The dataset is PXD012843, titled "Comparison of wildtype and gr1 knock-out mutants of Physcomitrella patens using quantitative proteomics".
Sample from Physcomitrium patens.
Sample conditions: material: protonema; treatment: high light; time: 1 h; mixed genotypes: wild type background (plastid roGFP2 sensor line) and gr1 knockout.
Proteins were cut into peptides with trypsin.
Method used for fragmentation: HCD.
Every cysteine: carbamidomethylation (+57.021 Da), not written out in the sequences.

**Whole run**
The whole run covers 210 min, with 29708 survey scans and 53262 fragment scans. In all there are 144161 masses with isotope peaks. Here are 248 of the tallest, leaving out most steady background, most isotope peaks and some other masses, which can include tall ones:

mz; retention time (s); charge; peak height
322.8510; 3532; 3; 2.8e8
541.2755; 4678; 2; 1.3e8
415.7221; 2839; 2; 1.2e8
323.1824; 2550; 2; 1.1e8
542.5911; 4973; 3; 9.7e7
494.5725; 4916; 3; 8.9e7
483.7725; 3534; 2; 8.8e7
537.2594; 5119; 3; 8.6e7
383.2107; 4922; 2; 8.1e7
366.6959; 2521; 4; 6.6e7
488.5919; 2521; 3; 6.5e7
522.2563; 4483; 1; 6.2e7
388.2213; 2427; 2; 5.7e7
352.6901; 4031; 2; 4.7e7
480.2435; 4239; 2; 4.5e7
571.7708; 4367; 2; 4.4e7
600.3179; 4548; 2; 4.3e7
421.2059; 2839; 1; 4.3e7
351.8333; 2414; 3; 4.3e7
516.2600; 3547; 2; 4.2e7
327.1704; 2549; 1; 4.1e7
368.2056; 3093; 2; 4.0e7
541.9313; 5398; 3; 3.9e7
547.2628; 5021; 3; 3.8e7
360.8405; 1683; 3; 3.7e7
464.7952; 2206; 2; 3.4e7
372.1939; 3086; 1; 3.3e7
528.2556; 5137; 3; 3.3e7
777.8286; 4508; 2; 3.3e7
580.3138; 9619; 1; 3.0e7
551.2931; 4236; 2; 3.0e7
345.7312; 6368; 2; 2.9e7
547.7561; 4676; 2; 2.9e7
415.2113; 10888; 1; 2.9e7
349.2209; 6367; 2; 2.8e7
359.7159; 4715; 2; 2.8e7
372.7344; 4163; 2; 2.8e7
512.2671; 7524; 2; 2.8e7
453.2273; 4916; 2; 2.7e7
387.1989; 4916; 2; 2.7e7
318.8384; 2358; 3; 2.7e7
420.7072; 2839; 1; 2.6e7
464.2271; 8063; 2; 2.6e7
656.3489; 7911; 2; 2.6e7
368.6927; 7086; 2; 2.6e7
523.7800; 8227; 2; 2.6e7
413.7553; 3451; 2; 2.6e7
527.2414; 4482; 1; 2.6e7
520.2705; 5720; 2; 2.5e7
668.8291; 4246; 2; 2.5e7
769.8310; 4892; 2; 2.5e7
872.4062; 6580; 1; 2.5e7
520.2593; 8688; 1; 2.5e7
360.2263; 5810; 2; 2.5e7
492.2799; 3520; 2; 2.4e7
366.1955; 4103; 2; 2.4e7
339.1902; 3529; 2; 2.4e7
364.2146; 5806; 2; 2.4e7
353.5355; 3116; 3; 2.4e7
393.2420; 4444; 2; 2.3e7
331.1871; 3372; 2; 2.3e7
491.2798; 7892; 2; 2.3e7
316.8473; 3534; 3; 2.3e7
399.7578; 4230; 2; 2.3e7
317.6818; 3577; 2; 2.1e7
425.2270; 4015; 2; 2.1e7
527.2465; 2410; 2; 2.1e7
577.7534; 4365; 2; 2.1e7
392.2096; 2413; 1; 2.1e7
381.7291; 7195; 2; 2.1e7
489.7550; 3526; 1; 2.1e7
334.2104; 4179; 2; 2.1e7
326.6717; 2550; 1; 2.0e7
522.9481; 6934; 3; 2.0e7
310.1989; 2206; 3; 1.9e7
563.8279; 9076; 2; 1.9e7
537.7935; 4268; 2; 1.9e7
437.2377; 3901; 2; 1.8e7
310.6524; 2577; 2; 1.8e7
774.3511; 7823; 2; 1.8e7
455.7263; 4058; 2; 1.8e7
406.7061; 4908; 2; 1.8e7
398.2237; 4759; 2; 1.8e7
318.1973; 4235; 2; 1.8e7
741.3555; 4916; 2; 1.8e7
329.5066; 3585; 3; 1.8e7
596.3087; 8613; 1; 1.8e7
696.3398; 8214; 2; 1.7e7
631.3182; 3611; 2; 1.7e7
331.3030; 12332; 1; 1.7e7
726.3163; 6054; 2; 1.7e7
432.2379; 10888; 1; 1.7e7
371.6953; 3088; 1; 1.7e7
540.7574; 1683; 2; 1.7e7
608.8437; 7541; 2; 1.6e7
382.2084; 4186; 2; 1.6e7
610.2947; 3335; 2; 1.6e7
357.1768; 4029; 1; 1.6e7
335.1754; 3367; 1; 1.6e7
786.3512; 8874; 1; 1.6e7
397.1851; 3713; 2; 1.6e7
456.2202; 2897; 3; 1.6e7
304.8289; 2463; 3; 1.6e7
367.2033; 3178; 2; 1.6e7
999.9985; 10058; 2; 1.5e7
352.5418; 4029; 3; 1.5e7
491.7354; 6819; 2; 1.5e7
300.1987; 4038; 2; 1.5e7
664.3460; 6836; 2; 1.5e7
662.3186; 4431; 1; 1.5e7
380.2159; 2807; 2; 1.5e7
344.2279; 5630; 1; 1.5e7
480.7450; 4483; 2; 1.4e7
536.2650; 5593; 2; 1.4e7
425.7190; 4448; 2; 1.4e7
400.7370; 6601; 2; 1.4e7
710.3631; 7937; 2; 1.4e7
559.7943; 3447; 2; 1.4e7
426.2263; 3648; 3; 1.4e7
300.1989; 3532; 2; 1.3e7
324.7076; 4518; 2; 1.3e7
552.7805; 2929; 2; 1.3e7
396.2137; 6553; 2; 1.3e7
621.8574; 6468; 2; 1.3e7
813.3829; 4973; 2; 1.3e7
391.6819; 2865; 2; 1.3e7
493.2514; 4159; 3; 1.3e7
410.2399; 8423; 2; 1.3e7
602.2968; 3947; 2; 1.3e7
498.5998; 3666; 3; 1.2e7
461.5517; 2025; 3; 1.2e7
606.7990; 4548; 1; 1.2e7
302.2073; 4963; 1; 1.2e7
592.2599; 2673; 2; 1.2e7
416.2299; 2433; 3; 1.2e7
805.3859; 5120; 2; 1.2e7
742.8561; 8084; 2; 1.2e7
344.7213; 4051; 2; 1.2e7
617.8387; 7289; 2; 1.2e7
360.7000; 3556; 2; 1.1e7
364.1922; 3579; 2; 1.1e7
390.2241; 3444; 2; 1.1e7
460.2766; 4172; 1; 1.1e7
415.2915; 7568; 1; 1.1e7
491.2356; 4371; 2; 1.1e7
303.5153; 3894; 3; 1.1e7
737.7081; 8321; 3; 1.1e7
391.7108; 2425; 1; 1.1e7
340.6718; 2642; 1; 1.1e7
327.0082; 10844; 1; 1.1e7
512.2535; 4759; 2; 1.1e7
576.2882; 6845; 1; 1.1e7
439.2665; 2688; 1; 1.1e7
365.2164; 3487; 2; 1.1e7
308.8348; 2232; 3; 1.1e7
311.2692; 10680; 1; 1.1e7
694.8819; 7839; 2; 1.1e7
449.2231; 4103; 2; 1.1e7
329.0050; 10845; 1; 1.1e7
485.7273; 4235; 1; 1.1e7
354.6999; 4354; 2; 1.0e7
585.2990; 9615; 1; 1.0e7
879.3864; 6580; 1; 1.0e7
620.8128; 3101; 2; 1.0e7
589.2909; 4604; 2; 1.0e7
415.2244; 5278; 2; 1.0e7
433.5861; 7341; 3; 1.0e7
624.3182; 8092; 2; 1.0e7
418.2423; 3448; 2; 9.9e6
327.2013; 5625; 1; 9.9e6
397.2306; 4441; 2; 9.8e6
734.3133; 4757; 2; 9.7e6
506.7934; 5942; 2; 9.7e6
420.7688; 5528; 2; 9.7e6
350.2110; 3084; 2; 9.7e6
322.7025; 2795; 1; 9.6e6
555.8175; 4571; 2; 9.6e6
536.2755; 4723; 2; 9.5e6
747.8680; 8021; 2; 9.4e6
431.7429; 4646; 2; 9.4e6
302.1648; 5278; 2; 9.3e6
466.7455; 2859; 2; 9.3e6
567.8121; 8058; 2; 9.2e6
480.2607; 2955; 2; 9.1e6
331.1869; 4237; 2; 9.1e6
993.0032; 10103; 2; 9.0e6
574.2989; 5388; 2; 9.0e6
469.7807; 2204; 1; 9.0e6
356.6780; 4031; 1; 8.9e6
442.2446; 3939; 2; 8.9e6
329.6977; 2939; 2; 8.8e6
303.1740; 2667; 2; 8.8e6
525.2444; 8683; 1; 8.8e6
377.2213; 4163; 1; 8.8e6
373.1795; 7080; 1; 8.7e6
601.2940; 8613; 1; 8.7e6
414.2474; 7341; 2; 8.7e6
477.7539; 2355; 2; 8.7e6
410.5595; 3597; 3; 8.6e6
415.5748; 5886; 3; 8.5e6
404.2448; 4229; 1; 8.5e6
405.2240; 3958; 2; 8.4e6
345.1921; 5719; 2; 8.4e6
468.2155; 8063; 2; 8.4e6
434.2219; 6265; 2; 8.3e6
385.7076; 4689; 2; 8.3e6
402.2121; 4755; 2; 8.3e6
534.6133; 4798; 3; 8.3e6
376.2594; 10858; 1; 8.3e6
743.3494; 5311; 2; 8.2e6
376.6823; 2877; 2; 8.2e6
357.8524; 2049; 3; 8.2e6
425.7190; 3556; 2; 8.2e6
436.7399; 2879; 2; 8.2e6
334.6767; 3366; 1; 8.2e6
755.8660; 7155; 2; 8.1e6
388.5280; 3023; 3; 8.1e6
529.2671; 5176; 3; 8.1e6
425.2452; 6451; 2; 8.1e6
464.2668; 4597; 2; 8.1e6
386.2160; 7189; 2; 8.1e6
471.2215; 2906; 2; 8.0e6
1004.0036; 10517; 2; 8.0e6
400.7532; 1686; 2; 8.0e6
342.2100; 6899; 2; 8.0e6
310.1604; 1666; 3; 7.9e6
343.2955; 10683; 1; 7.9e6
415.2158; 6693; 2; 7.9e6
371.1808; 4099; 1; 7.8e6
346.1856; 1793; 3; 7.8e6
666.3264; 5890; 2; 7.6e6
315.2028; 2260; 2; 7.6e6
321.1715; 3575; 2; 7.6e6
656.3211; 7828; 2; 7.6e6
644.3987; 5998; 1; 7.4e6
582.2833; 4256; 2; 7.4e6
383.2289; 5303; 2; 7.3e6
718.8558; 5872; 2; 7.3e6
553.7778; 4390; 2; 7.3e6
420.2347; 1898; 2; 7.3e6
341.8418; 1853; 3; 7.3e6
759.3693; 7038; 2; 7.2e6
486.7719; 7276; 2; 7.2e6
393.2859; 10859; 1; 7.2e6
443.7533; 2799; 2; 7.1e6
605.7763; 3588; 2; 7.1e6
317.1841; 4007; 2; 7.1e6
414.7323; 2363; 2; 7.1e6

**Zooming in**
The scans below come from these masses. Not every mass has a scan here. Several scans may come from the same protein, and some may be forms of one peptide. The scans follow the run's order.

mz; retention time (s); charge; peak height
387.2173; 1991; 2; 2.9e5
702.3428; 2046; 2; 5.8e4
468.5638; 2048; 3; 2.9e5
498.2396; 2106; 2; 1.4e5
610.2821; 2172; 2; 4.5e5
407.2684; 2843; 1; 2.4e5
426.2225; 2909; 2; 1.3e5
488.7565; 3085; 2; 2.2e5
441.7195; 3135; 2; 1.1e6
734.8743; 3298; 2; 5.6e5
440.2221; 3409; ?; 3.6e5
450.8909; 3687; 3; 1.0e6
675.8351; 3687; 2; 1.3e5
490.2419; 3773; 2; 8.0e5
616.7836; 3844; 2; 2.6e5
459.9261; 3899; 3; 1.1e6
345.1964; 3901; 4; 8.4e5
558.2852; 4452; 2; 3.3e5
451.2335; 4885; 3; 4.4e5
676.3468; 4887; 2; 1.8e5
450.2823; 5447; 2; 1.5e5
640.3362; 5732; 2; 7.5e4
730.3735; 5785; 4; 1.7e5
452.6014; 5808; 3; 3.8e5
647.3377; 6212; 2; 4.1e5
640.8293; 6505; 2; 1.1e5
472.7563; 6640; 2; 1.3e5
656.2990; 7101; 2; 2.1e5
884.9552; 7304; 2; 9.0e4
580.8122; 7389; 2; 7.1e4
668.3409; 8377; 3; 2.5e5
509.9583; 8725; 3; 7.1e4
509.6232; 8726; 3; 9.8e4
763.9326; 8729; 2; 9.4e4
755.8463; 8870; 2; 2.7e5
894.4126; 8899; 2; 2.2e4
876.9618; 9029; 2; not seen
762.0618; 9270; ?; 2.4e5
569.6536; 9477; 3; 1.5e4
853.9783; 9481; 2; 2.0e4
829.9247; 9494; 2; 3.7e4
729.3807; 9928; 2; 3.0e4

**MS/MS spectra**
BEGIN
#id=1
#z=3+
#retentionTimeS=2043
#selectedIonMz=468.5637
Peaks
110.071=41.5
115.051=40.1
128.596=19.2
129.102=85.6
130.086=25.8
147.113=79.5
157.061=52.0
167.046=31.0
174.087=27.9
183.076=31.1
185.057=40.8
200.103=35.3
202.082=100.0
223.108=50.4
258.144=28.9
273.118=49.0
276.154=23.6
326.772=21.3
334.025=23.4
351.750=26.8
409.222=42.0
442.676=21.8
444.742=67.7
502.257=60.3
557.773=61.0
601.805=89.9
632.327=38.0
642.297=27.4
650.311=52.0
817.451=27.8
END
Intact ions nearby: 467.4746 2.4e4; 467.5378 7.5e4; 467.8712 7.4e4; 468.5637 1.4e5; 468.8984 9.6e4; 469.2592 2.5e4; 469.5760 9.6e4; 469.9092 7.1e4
Candidate peptides: {"SNAQDAGKDLQEK": "99%"}
Peak labels:
147.113,y1
276.154,y2
632.327,y5
817.451,y7
409.222,y7++
444.742,y8++
502.257,y9++
601.805,y11++
202.082,b2
273.118,b3
129.102,y1-H2O
130.086,y1-NH3
258.144,y2-H2O
557.773,y10-NH3++
650.311,y12-NH3++
185.057,b2-NH3
174.087,a2
200.103,int. AQ

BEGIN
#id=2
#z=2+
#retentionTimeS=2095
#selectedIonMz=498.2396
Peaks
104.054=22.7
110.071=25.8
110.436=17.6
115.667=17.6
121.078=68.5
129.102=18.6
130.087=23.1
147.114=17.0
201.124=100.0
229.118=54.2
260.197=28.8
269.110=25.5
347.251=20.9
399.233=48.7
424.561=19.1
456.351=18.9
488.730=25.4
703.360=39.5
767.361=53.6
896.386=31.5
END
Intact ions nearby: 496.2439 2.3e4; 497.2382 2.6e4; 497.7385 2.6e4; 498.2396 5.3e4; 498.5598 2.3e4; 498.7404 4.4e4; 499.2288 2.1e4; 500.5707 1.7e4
Candidate peptides: {"VESSM(+15.99)ADLK": "99%"}
Peak labels:
147.114,y1
260.197,y2
767.361,y7
229.118,b2
129.102,y1-H2O
130.087,y1-NH3
703.360,y7-CH4SO
201.124,a2
104.054,M immonium

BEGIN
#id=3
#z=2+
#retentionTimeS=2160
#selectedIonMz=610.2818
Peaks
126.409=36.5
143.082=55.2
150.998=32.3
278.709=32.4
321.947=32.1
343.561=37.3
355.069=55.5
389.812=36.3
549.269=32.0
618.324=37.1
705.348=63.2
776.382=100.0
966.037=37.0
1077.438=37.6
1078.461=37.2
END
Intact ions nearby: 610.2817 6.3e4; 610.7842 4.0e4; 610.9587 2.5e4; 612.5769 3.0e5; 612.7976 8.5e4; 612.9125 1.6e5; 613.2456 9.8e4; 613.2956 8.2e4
Candidate peptides: {"AADGEASGDVATR": "90%"}
Peak labels:
618.324,y6
705.348,y7
776.382,y8
143.082,b2

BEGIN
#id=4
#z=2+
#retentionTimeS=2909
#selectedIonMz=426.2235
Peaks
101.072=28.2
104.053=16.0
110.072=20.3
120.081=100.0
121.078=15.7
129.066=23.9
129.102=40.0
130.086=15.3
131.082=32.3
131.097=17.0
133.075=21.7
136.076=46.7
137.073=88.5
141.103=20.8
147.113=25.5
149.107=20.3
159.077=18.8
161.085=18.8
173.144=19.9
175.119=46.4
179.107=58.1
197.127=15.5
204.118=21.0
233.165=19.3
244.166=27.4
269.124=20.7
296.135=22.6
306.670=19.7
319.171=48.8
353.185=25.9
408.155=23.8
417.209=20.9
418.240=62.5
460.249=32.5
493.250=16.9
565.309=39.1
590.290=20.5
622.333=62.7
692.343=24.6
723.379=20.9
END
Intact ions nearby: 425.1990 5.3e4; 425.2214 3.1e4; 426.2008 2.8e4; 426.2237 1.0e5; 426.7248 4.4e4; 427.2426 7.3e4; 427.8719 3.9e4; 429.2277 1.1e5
Candidate peptides: {"GATGFVGSR": "99%"}
Peak labels:
175.119,y1
319.171,y3
418.240,y4
565.309,y5
622.333,y6
723.379,y7
129.066,b2
590.290,b7
353.185,y7-H2O++
269.124,b4-H2O
101.072,a2
131.082,int. TG-CO
159.077,int. TG
120.081,F immonium

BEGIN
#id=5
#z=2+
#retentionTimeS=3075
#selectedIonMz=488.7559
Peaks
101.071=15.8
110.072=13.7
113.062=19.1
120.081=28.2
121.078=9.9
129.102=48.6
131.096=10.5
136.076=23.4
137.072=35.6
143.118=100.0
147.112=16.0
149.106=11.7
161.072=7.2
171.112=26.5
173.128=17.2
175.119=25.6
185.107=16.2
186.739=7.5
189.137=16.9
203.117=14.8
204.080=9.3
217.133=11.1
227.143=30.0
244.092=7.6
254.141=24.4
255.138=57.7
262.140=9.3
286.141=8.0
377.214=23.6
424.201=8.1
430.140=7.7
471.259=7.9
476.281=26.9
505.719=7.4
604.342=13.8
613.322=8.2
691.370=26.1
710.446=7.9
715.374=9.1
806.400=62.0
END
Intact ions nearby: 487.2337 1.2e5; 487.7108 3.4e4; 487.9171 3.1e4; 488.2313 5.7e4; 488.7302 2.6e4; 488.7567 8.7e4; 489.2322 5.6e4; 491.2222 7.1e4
Candidate peptides: {"GLDSQVTTR": "99%"}
Peak labels:
175.119,y1
377.214,y3
476.281,y4
604.342,y5
691.370,y6
806.400,y7
171.112,b2
286.141,b3
143.118,a2
101.071,Q immonium

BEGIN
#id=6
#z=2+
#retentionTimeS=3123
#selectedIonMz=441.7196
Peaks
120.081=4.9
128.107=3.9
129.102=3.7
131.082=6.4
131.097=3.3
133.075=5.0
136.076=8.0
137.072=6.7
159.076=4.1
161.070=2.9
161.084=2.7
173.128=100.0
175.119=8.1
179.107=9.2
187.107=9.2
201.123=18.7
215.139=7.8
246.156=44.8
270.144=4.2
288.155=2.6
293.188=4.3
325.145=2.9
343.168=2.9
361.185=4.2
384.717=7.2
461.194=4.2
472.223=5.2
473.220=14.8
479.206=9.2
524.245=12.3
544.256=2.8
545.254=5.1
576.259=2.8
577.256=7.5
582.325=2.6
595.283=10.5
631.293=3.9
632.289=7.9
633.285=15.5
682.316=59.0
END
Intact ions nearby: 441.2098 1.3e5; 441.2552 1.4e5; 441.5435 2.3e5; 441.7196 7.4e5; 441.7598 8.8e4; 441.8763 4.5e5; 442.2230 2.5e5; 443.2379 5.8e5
Candidate peptides: {"SLSAYDAR": "99%"}
Peak labels:
175.119,y1
246.156,y2
361.185,y3
524.245,y4
595.283,y5
682.316,y6
201.123,b2
288.155,b3
343.168,y3-H2O
270.144,b3-H2O
173.128,a2
131.082,int. SA-CO
159.076,int. SA
136.076,Y immonium

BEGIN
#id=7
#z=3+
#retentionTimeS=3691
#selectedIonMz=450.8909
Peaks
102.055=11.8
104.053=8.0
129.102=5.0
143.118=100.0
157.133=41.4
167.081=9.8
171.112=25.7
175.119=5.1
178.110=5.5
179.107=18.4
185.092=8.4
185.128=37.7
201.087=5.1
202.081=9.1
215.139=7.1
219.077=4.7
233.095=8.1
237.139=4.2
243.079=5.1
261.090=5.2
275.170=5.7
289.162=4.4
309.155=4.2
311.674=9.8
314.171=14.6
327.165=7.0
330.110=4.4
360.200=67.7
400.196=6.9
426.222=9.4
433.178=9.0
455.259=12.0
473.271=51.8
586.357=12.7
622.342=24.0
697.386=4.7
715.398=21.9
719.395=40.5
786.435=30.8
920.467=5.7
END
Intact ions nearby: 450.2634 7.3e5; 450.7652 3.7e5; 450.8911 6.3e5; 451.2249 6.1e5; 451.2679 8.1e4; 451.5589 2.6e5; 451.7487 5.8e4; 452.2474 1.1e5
Candidate peptides: {"GLEMSNPPVHNR": "99%"}
Peak labels:
175.119,y1
289.162,y2
426.222,y3
622.342,y5
311.674,y5++
719.395,y6
360.200,y6++
920.467,y8
171.112,b2
143.118,a2
202.081,int. SN
233.095,int. EM-CO
243.079,int. EM-H2O
261.090,int. EM
309.155,int. NPP
102.055,E immonium
104.053,M immonium

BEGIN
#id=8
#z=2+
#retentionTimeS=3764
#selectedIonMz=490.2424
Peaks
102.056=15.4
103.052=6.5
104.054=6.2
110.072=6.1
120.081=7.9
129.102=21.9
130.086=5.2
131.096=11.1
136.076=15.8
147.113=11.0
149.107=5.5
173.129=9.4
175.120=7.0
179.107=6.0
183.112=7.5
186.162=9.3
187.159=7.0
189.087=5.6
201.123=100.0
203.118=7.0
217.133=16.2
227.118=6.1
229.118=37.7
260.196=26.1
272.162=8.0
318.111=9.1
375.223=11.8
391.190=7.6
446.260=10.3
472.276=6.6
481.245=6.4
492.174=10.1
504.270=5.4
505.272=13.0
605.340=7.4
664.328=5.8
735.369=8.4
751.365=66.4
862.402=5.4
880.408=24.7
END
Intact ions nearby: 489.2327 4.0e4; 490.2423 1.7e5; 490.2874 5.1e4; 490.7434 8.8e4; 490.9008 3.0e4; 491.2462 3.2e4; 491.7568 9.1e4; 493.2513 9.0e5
Compared with scan 2, the neutral mass is about 15.99 Da lighter. Recurring here: that scan's b2, y1 and y2. Shifted by that mass: that scan's y7 to 751.365.
Candidate peptides: {"VESSMADLK": "99%"}
Peak labels:
147.113,y1
260.196,y2
375.223,y3
446.260,y4
664.328,y6
751.365,y7
880.408,y8
229.118,b2
129.102,y1-H2O
130.086,y1-NH3
862.402,y8-H2O
201.123,a2
318.111,int. MAD
102.056,E immonium
104.054,M immonium

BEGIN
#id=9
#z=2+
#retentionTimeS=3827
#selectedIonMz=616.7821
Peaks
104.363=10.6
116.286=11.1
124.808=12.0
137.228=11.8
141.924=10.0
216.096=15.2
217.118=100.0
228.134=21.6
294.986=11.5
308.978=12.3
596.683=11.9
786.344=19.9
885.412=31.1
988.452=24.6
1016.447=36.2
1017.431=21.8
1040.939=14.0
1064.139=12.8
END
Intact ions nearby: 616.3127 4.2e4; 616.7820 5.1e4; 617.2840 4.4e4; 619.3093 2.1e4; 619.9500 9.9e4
Candidate peptides: {"AREDGEQVMPT": "80%"}
Peak labels:
217.118,y2
786.344,b7
885.412,b8
1016.447,b9
988.452,a9
228.134,int. QV

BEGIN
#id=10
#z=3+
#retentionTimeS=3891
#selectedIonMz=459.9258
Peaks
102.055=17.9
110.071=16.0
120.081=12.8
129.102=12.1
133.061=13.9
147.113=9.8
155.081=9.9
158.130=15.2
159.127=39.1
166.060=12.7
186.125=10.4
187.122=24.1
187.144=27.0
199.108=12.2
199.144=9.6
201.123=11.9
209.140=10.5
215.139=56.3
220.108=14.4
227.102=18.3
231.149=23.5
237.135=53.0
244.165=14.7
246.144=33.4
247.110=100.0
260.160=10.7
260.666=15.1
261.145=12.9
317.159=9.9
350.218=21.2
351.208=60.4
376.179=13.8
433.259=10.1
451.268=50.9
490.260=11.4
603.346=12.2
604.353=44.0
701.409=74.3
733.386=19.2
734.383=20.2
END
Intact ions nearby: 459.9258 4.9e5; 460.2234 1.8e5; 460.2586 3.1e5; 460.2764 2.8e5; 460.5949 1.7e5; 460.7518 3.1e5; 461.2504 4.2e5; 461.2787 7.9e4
Candidate peptides: {"VHITPEPGFRPK": "99%"}
Peak labels:
147.113,y1
244.165,y2
604.353,y5
701.409,y6
351.208,y6++
237.135,b2
350.218,b3
451.268,b4
129.102,y1-H2O
433.259,b4-H2O
209.140,a2
102.055,E immonium
110.071,H immonium
120.081,F immonium

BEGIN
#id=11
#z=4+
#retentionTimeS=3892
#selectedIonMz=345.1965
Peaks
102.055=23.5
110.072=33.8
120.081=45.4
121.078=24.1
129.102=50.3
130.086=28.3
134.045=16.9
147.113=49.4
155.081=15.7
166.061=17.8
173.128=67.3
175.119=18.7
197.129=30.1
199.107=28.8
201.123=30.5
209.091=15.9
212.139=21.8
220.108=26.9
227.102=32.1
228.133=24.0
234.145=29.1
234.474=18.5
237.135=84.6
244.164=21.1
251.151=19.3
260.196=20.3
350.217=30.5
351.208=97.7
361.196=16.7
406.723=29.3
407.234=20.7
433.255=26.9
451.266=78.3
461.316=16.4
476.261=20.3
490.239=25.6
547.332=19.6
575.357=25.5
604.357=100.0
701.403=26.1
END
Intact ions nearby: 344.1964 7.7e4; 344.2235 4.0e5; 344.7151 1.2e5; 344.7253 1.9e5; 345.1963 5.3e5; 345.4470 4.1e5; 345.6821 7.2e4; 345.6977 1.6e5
The same neutral mass as scan 10, in a different charge state and at about the same time. Recurring here: scan 10's b2, b3, b4, y1, y2, y5, y6 and y6++.
Candidate peptides: {"VHITPEPGFRPK": "99%"}
Peak labels:
147.113,y1
244.164,y2
547.332,y4
604.357,y5
701.403,y6
351.208,y6++
234.474,y6+++
237.135,b2
350.217,b3
451.266,b4
129.102,y1-H2O
130.086,y1-NH3
406.723,y7-H2O++
433.255,b4-H2O
155.081,int. PG
199.107,int. TP
209.091,int. PE-H2O
227.102,int. PE
251.151,int. HI
361.196,int. GFR
102.055,E immonium
110.072,H immonium
120.081,F immonium

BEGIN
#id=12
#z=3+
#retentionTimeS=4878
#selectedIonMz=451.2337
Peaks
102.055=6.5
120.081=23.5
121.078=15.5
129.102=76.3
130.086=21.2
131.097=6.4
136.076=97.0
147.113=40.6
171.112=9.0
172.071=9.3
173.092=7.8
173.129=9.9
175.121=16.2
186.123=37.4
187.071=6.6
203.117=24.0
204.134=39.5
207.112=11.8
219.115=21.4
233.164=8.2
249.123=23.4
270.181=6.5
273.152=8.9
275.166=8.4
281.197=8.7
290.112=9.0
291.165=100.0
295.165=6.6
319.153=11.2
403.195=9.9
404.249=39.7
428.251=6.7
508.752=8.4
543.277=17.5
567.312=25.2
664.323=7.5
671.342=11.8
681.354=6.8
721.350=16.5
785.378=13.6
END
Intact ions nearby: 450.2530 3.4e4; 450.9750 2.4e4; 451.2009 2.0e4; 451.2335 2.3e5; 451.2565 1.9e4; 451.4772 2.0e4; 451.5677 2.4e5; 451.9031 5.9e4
Candidate peptides: {"GKLEDAGNYLSGK": "99%"}
Peak labels:
147.113,y1
204.134,y2
291.165,y3
404.249,y4
567.312,y5
681.354,y6
186.123,b2
428.251,b4
543.277,b5
785.378,b8
129.102,y1-H2O
130.086,y1-NH3
273.152,y3-H2O
664.323,y6-NH3
721.350,y7-NH3
281.197,b3-H2O
172.071,int. GN
187.071,int. DA
102.055,E immonium
136.076,Y immonium

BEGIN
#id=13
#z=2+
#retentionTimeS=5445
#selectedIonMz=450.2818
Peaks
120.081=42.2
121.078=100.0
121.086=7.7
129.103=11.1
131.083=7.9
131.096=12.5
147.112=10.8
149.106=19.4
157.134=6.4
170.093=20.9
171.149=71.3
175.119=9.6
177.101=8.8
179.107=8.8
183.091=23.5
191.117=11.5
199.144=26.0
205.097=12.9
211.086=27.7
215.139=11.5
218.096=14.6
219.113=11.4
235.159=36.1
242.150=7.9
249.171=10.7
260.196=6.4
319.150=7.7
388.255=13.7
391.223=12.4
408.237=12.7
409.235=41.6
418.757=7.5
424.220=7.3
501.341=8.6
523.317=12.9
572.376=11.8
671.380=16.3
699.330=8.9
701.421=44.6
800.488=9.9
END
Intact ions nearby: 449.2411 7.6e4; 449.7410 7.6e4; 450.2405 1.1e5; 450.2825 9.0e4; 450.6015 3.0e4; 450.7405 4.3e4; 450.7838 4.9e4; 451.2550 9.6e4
Candidate peptides: {"VVEAIGALK": "99%"}
Peak labels:
147.112,y1
260.196,y2
388.255,y4
501.341,y5
572.376,y6
701.421,y7
800.488,y8
199.144,b2
129.103,y1-H2O
171.149,a2
242.150,int. AIG

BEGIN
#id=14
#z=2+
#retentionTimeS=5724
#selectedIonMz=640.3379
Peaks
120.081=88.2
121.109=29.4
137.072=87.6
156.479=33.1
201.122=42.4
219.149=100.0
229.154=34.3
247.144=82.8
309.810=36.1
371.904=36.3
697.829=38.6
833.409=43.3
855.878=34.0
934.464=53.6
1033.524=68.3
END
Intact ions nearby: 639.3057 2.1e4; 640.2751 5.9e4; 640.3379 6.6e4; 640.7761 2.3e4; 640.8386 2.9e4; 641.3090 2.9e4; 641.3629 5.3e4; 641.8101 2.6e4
Candidate peptides: {"FVVTSNGESLAR": "90%"}
Peak labels:
833.409,y8
934.464,y9
1033.524,y10
247.144,b2
219.149,a2
201.122,int. VT
120.081,F immonium

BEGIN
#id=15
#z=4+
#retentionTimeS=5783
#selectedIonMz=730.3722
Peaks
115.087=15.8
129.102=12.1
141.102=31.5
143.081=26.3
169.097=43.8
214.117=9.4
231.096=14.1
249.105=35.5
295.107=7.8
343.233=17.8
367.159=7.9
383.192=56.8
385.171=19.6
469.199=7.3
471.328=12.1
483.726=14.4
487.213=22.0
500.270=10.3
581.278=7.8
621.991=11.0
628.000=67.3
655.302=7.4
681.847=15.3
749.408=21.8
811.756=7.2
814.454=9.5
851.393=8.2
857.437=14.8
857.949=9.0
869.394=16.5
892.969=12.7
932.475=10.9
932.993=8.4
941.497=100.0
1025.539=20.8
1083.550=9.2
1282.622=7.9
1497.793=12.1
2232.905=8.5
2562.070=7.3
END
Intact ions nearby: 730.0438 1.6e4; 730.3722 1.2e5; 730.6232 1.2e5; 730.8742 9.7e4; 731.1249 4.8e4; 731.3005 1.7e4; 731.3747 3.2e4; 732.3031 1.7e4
Candidate peptides: {"AAADSAPAVDPAPASEPVEETKVDEKPVK": "90%"}
Peak labels:
343.233,y3
471.328,y4
814.454,y7
1497.793,y13
749.408,y13++
857.437,y15++
892.969,y16++
941.497,y17++
628.000,y17+++
1025.539,y19++
143.081,b2
214.117,b3
487.213,b6
655.302,b8
869.394,b10
129.102,y1-H2O
932.475,y17-H2O++
932.993,y17-NH3++
469.199,b6-H2O
851.393,b10-H2O
115.087,a2
141.102,int. AP-CO
169.097,int. AP
231.096,int. ET
383.192,int. PAVD
385.171,int. PASE

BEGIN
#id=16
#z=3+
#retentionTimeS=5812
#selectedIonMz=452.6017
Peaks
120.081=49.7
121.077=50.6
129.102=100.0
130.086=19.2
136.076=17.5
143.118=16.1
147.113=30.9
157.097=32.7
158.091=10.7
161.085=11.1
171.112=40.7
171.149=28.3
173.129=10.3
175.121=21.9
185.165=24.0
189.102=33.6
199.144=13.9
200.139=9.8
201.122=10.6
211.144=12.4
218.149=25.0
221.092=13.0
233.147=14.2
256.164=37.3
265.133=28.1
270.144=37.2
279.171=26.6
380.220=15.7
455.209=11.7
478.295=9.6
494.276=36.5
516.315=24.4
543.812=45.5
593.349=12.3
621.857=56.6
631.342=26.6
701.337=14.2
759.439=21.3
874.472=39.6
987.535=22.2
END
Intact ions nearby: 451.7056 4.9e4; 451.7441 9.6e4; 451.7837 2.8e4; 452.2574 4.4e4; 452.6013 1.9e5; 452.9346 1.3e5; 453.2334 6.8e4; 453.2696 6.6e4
Candidate peptides: {"IGVVLDKDGGALAK": "99%"}
Peak labels:
147.113,y1
218.149,y2
516.315,y6
631.342,y7
759.439,y8
380.220,y8++
874.472,y9
987.535,y10
494.276,y10++
543.812,y11++
593.349,y12++
621.857,y13++
171.112,b2
129.102,y1-H2O
130.086,y1-NH3
200.139,y2-H2O
201.122,y2-NH3
143.118,a2
157.097,int. GV
171.149,int. VV-CO
199.144,int. VV
256.164,int. GVV

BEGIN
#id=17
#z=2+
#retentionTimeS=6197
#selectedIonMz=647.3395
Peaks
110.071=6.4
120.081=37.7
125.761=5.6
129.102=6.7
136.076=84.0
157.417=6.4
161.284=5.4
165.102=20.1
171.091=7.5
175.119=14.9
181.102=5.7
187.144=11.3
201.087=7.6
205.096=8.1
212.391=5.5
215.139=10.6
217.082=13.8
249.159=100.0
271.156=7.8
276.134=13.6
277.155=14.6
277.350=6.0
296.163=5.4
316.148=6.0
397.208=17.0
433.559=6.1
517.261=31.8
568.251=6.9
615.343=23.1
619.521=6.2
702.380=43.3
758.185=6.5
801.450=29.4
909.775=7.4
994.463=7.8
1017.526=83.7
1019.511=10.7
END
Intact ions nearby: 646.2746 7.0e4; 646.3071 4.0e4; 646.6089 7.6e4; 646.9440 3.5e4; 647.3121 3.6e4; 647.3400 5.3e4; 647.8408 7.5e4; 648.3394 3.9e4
Candidate peptides: {"YISEVSPTEIR": "99%"}
Peak labels:
175.119,y1
615.343,y5
702.380,y6
801.450,y7
1017.526,y9
277.155,b2
249.159,a2
217.082,int. SE
136.076,Y immonium

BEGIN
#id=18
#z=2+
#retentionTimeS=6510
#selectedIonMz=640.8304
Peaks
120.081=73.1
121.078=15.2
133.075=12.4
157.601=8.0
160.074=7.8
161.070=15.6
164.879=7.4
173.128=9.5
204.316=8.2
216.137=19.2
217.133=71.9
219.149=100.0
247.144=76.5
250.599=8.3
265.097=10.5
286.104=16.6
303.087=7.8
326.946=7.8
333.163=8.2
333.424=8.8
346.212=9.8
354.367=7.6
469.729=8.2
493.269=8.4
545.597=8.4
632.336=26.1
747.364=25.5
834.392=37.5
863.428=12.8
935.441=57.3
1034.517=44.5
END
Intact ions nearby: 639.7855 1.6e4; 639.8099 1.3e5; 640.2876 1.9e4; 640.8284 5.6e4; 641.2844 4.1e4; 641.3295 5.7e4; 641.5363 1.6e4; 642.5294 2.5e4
Against scan 14, this peptide measures about 0.99 Da heavier. Shared peaks include scan 14's b2. Moved by the same mass: scan 14's y8 to 834.392, y9 to 935.441, y10 to 1034.517.
Candidate peptides: {"FVVTSN(+0.98)GESLAR": "90%"}
Peak labels:
632.336,y6
747.364,y7
834.392,y8
935.441,y9
1034.517,y10
247.144,b2
346.212,b3
219.149,a2
120.081,F immonium

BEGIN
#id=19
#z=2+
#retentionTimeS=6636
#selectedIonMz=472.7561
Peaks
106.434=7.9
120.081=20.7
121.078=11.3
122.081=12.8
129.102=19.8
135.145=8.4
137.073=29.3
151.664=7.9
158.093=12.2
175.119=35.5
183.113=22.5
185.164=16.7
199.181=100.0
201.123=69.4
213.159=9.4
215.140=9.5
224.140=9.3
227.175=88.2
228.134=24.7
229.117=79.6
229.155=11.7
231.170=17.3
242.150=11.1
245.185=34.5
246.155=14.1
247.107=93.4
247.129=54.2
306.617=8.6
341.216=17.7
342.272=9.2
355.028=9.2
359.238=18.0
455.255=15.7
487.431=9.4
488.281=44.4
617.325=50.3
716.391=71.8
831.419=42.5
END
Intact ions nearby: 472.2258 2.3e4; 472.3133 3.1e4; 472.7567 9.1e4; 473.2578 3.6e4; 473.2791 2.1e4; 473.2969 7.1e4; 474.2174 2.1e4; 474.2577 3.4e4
Candidate peptides: {"LDVEELAR": "99%"}
Peak labels:
175.119,y1
246.155,y2
359.238,y3
488.281,y4
617.325,y5
716.391,y6
831.419,y7
229.117,b2
158.093,y1-NH3
201.123,a2

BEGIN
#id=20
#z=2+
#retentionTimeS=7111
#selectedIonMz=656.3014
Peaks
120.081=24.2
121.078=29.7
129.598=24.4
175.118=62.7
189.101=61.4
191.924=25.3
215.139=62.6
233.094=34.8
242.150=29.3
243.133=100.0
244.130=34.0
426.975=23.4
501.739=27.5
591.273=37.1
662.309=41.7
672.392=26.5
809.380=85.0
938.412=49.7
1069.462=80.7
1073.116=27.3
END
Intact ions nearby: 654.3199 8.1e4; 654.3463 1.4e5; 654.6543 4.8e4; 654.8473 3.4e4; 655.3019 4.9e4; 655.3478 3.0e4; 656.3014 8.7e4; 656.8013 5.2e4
Candidate peptides: {"LEMEFAAETDR": "99%"}
Peak labels:
175.118,y1
591.273,y5
662.309,y6
809.380,y7
938.412,y8
1069.462,y9
243.133,b2
215.139,a2
120.081,F immonium

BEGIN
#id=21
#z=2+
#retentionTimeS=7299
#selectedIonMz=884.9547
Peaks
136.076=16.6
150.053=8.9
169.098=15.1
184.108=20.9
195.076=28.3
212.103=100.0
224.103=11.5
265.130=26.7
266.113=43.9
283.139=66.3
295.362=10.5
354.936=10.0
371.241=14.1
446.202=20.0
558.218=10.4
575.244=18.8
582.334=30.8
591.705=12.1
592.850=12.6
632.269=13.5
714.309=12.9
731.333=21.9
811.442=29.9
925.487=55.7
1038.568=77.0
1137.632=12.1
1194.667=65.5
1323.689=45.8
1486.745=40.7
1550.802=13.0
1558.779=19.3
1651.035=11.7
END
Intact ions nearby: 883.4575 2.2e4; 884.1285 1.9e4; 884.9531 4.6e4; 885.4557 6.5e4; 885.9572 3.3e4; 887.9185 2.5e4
Candidate peptides: {"NPAYEGVINGTAPNPVR": "99%"}
Peak labels:
371.241,y3
582.334,y5
811.442,y8
925.487,y9
1038.568,y10
1137.632,y11
1194.667,y12
1323.689,y13
1486.745,y14
212.103,b2
283.139,b3
446.202,b4
575.244,b5
632.269,b6
731.333,b7
195.076,b2-NH3
265.130,b3-H2O
266.113,b3-NH3
558.218,b5-NH3
714.309,b7-NH3
184.108,a2
169.098,int. PA
136.076,Y immonium

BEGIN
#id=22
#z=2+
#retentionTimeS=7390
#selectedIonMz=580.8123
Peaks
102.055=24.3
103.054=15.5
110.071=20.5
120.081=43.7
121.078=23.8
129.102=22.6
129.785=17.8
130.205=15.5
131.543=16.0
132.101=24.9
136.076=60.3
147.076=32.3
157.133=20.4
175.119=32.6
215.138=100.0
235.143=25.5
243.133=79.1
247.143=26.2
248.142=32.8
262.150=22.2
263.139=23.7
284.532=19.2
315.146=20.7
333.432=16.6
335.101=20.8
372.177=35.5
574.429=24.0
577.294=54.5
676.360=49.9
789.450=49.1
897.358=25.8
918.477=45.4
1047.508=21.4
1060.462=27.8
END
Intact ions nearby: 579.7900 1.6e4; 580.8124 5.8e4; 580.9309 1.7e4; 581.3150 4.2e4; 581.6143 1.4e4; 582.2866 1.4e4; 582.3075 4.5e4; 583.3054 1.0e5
Candidate peptides: {"LEELVDSLSR": "99%"}
Peak labels:
175.119,y1
262.150,y2
577.294,y5
676.360,y6
789.450,y7
918.477,y8
243.133,b2
372.177,b3
215.138,a2
102.055,E immonium

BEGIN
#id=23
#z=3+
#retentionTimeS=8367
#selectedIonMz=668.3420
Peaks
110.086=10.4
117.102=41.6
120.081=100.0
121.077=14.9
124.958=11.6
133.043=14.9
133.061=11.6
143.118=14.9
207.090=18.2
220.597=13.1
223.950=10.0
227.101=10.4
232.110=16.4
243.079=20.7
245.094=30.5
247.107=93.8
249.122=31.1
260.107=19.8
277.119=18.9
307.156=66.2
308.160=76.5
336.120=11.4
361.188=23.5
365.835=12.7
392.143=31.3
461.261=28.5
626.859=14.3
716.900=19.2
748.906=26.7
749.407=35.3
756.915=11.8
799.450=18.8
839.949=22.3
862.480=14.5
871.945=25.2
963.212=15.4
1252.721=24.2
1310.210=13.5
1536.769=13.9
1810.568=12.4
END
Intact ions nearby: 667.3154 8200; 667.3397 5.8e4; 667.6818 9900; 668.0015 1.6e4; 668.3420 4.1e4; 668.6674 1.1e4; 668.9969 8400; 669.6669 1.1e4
Candidate peptides: {"FEDIPM(+15.99)PEVKPDEVLVK via the M+2 peak": "50%"}
Peak labels:
799.450,y7
1252.721,y11
626.859,y11++
748.906,y13++
277.119,b2
392.143,b3
716.900,y13-CH4SO++
249.122,a2
120.081,F immonium
749.407,y13++ 13C

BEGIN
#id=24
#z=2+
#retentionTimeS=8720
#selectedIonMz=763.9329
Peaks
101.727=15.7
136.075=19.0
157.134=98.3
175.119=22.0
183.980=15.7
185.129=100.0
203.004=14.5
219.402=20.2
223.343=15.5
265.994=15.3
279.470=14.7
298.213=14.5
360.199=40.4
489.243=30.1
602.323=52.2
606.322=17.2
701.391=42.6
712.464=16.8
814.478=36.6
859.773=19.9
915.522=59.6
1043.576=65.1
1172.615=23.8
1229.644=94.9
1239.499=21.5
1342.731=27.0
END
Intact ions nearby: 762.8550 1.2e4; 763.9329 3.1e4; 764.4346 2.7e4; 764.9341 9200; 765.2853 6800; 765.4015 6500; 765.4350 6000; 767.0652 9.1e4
Candidate peptides: {"AILGEGATLVLEGQR": "99%"}
Peak labels:
175.119,y1
360.199,y3
489.243,y4
602.323,y5
701.391,y6
814.478,y7
915.522,y8
1043.576,y10
1172.615,y11
1229.644,y12
1342.731,y13
185.129,b2
298.213,b3
606.322,y12-H2O++
157.134,a2

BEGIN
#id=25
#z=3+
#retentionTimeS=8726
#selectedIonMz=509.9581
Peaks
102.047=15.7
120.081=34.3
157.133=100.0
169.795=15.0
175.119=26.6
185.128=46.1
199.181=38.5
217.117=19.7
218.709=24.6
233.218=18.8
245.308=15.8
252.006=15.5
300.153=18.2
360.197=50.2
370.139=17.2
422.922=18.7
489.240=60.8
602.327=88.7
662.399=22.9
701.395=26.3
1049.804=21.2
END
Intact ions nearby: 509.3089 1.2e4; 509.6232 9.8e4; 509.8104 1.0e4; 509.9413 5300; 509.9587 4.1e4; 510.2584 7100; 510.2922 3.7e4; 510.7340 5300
Candidate peptides: {"AILGEGATLVLEGQR via the M+1 peak": "90%"}
Peak labels:
175.119,y1
360.197,y3
489.240,y4
602.327,y5
701.395,y6
185.128,b2
157.133,a2
300.153,int. LGE

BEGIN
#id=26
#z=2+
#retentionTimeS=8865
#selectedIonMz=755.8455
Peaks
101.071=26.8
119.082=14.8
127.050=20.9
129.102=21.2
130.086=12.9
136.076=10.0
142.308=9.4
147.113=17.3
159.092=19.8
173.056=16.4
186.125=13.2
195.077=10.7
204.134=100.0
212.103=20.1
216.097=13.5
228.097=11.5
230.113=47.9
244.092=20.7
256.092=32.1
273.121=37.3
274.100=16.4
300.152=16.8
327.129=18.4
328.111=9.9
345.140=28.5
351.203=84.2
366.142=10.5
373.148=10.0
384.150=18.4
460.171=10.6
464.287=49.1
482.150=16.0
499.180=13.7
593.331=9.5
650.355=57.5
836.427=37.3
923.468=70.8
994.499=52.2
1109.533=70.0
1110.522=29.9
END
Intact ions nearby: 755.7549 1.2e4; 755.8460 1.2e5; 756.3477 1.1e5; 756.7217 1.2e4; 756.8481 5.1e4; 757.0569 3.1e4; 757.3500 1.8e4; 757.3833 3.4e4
Candidate peptides: {"GDTQDASWGELFGK": "99%"}
Peak labels:
147.113,y1
204.134,y2
351.203,y3
464.287,y4
593.331,y5
650.355,y6
836.427,y7
923.468,y8
994.499,y9
1109.533,y10
173.056,b2
274.100,b3
129.102,y1-H2O
130.086,y1-NH3
186.125,y2-H2O
256.092,b3-H2O
384.150,b4-H2O
499.180,b5-H2O
212.103,int. TQ-H2O
216.097,int. QD-CO
230.113,int. TQ
244.092,int. QD
327.129,int. DTQ-H2O
345.140,int. DTQ
373.148,int. WGE
460.171,int. DTQD
101.071,Q immonium
159.092,W immonium

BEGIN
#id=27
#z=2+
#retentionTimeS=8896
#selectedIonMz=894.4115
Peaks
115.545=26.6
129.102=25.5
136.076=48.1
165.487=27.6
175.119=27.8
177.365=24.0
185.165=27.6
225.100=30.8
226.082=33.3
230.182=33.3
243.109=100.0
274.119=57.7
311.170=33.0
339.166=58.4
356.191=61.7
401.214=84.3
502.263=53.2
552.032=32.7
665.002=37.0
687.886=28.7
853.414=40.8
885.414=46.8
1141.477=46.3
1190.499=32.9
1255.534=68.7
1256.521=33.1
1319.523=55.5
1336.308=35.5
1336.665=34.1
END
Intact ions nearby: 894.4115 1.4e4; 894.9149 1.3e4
Candidate peptides: {"QNLIECM(+15.99)FSFTPER": "99%"}
Peak labels:
175.119,y1
401.214,y3
502.263,y4
1190.499,y9
1319.523,y10
243.109,b2
356.191,b3
1255.534,y10-CH4SO
225.100,b2-H2O
226.082,b2-NH3
339.166,b3-NH3
885.414,p-H2O++

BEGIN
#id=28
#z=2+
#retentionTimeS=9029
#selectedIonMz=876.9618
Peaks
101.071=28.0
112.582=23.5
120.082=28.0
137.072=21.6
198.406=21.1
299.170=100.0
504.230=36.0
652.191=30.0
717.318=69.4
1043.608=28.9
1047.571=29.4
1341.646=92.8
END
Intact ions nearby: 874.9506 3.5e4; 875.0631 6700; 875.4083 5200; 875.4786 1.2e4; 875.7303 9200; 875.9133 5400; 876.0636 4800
Candidate peptides: {"LGQLPSDIVLPGEDGSR": "60%"}
Peak labels:
717.318,y7
1341.646,y13
299.170,b3
101.071,Q immonium

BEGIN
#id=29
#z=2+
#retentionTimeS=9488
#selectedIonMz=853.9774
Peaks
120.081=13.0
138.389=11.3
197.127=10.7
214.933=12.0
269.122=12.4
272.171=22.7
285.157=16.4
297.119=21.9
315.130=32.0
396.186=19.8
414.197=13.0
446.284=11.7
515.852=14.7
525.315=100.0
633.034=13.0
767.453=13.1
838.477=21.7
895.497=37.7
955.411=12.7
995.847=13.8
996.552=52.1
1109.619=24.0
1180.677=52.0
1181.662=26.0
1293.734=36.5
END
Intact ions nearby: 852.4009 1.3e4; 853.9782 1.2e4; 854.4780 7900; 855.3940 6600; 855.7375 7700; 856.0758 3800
Candidate peptides: {"EGGAVIALTGALEPPGVR": "99%"}
Peak labels:
525.315,y5
767.453,y7
838.477,y8
895.497,y9
996.552,y10
1109.619,y11
1180.677,y12
1293.734,y13
315.130,b4
414.197,b5
297.119,b4-H2O
396.186,b5-H2O
285.157,int. GGAV

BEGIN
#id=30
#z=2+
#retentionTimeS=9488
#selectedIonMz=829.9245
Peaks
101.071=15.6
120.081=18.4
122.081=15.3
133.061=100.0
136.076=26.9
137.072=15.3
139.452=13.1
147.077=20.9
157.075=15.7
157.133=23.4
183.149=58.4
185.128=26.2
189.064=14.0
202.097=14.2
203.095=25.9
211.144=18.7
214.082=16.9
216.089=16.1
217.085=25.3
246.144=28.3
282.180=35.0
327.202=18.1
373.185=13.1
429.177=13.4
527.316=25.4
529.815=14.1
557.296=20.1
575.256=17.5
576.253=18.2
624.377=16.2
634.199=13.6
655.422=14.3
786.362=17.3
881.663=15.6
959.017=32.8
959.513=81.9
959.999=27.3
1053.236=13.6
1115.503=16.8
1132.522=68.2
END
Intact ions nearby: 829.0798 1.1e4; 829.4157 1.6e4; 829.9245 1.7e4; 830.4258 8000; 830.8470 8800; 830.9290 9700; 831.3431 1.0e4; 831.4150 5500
Candidate peptides: {"LASGEVFGQDQPIALN": "80%"}
Peak labels:
133.061,y1
246.144,y2
527.316,y5
185.128,b2
557.296,b6
1132.522,b11
1115.503,b11-NH3
157.133,a2
282.180,int. PIA
101.071,Q immonium
120.081,F immonium

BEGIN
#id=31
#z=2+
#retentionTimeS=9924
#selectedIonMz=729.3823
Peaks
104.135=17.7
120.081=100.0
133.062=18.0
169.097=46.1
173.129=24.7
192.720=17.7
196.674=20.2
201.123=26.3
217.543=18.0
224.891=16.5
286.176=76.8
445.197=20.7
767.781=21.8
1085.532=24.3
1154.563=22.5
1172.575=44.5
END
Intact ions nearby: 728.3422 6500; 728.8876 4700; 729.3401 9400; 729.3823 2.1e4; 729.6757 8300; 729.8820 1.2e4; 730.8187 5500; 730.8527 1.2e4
Candidate peptides: {"SLEDIERELSPAV": "90%"}
Peak labels:
286.176,y3
201.123,b2
445.197,b4
1085.532,b9
1172.575,b10
1154.563,b10-H2O
173.129,a2
169.097,int. PA

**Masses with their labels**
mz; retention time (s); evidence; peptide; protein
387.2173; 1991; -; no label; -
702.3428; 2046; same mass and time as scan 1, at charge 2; SNAQDAGKDLQEK; Uncharacterized protein (A0A2K1KWK7)
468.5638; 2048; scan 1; SNAQDAGKDLQEK; Uncharacterized protein (A0A2K1KWK7)
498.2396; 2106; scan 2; VESSM(+15.99)ADLK; Major facilitator superfamily (MFS) profile domain-containing protein (A9SWL4)
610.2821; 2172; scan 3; AADGEASGDVATR; Major facilitator superfamily (MFS) profile domain-containing protein (A9SWL4)
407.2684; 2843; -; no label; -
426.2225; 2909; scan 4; GATGFVGSR; DUF1731 domain-containing protein (A0A7I4E3K8)
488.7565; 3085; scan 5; GLDSQVTTR; BAHD family acyltransferase, clade V (A9RLD4)
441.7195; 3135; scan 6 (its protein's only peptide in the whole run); SLSAYDAR; Uncharacterized protein (A9RP59) (rests on one peptide)
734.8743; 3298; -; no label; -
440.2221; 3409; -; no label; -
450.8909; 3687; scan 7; GLEMSNPPVHNR; BAHD family acyltransferase, clade V (A9RLD4)
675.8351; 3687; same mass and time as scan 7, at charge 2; GLEMSNPPVHNR; BAHD family acyltransferase, clade V (A9RLD4)
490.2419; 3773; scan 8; VESSMADLK; Major facilitator superfamily (MFS) profile domain-containing protein (A9SWL4)
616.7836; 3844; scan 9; AREDGEQVMPT (uncertain); BAHD family acyltransferase, clade V (A9RLD4), if the peptide is right
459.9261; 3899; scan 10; VHITPEPGFRPK; BAHD family acyltransferase, clade V (A9RLD4)
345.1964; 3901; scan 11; VHITPEPGFRPK; BAHD family acyltransferase, clade V (A9RLD4)
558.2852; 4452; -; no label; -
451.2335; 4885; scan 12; GKLEDAGNYLSGK; Uncharacterized protein (A0A2K1KWK7)
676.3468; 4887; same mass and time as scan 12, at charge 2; GKLEDAGNYLSGK; Uncharacterized protein (A0A2K1KWK7)
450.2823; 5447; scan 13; VVEAIGALK; H15 domain-containing protein (A9SF83)
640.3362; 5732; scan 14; FVVTSNGESLAR; Enoyl reductase (ER) domain-containing protein (A0A2K1KCY1)
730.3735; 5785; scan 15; AAADSAPAVDPAPASEPVEETKVDEKPVK; H15 domain-containing protein (A9SF83)
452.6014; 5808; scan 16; IGVVLDKDGGALAK; DUF1731 domain-containing protein (A0A7I4E3K8)
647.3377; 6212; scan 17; YISEVSPTEIR; Major facilitator superfamily (MFS) profile domain-containing protein (A9SWL4)
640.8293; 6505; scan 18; FVVTSN(+0.98)GESLAR; Enoyl reductase (ER) domain-containing protein (A0A2K1KCY1)
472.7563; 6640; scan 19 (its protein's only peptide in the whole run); LDVEELAR; Legumain prodomain domain-containing protein (A0A2K1IGG4) (rests on one peptide)
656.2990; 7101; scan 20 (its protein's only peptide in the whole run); LEMEFAAETDR; Gamma-interferon-inducible lysosomal thiol reductase (A0A7I4EBW8) (rests on one peptide)
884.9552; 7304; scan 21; NPAYEGVINGTAPNPVR; DUF1731 domain-containing protein (A0A7I4E3K8)
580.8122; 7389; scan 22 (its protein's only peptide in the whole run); LEELVDSLSR; LLP2 (rests on one peptide)
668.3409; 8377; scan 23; FEDIPM(+15.99)PEVKPDEVLVK via the M+2 peak (uncertain); Enoyl reductase (ER) domain-containing protein (A0A2K1KCY1), if the peptide is right
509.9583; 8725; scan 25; AILGEGATLVLEGQR via the M+1 peak; DUF1731 domain-containing protein (A0A7I4E3K8)
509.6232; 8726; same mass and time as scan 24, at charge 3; AILGEGATLVLEGQR; DUF1731 domain-containing protein (A0A7I4E3K8)
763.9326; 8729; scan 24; AILGEGATLVLEGQR; DUF1731 domain-containing protein (A0A7I4E3K8)
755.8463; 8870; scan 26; GDTQDASWGELFGK; Major facilitator superfamily (MFS) profile domain-containing protein (A9SWL4)
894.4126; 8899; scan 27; QNLIECM(+15.99)FSFTPER; BAHD family acyltransferase, clade V (A9RLD4)
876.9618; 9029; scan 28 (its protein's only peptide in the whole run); LGQLPSDIVLPGEDGSR (uncertain); U2A'/phosphoprotein 32 family A C-terminal domain-containing protein (A9S5A0), if the peptide is right (rests on one peptide)
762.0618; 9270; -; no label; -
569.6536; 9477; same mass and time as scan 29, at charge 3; EGGAVIALTGALEPPGVR; Enoyl reductase (ER) domain-containing protein (A0A2K1KCY1)
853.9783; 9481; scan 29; EGGAVIALTGALEPPGVR; Enoyl reductase (ER) domain-containing protein (A0A2K1KCY1)
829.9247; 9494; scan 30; LASGEVFGQDQPIALN (uncertain); malate dehydrogenase (NADP(+)) (A0A2K1KZU0), if the peptide is right
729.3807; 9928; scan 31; SLEDIERELSPAV; Major facilitator superfamily (MFS) profile domain-containing protein (A9SWL4)

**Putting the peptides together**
- Scans 1 and 12: 2 peptides of Uncharacterized protein (LOC112279820, A0A2K1KWK7). These scans cover residues 99-111 and 186-198 of its 226 residues.
- Scans 2, 3, 8, 17, 26 and 31: 5 peptides of Major facilitator superfamily (MFS) profile domain-containing protein (LOC112277325, A9SWL4). These scans cover residues 82-94, 220-230, 312-320, 329-342 and 536-548 of its 548 residues.
- Scans 4, 16, 21, 24 and 25: 4 peptides of DUF1731 domain-containing protein (A0A7I4E3K8). These scans cover residues 172-180, 332-345, 383-399 and 426-440 of its 468 residues.
- Scans 5, 7, 10, 11 and 27: 4 peptides of BAHD family acyltransferase, clade V (LOC112293457, A9RLD4). These scans cover residues 176-187, 192-203, 218-231 and 267-275 of its 433 residues. Scan 9 may belong here too.
- Scans 13 and 15: 2 peptides of H15 domain-containing protein (LOC112282747, A9SF83). These scans cover residues 2-30 and 67-75 of its 292 residues.
- Scans 14, 18 and 29: 2 peptides of Enoyl reductase (ER) domain-containing protein (LOC112285054, A0A2K1KCY1). These scans cover residues 340-369 of its 416 residues. Scan 23 may belong here too.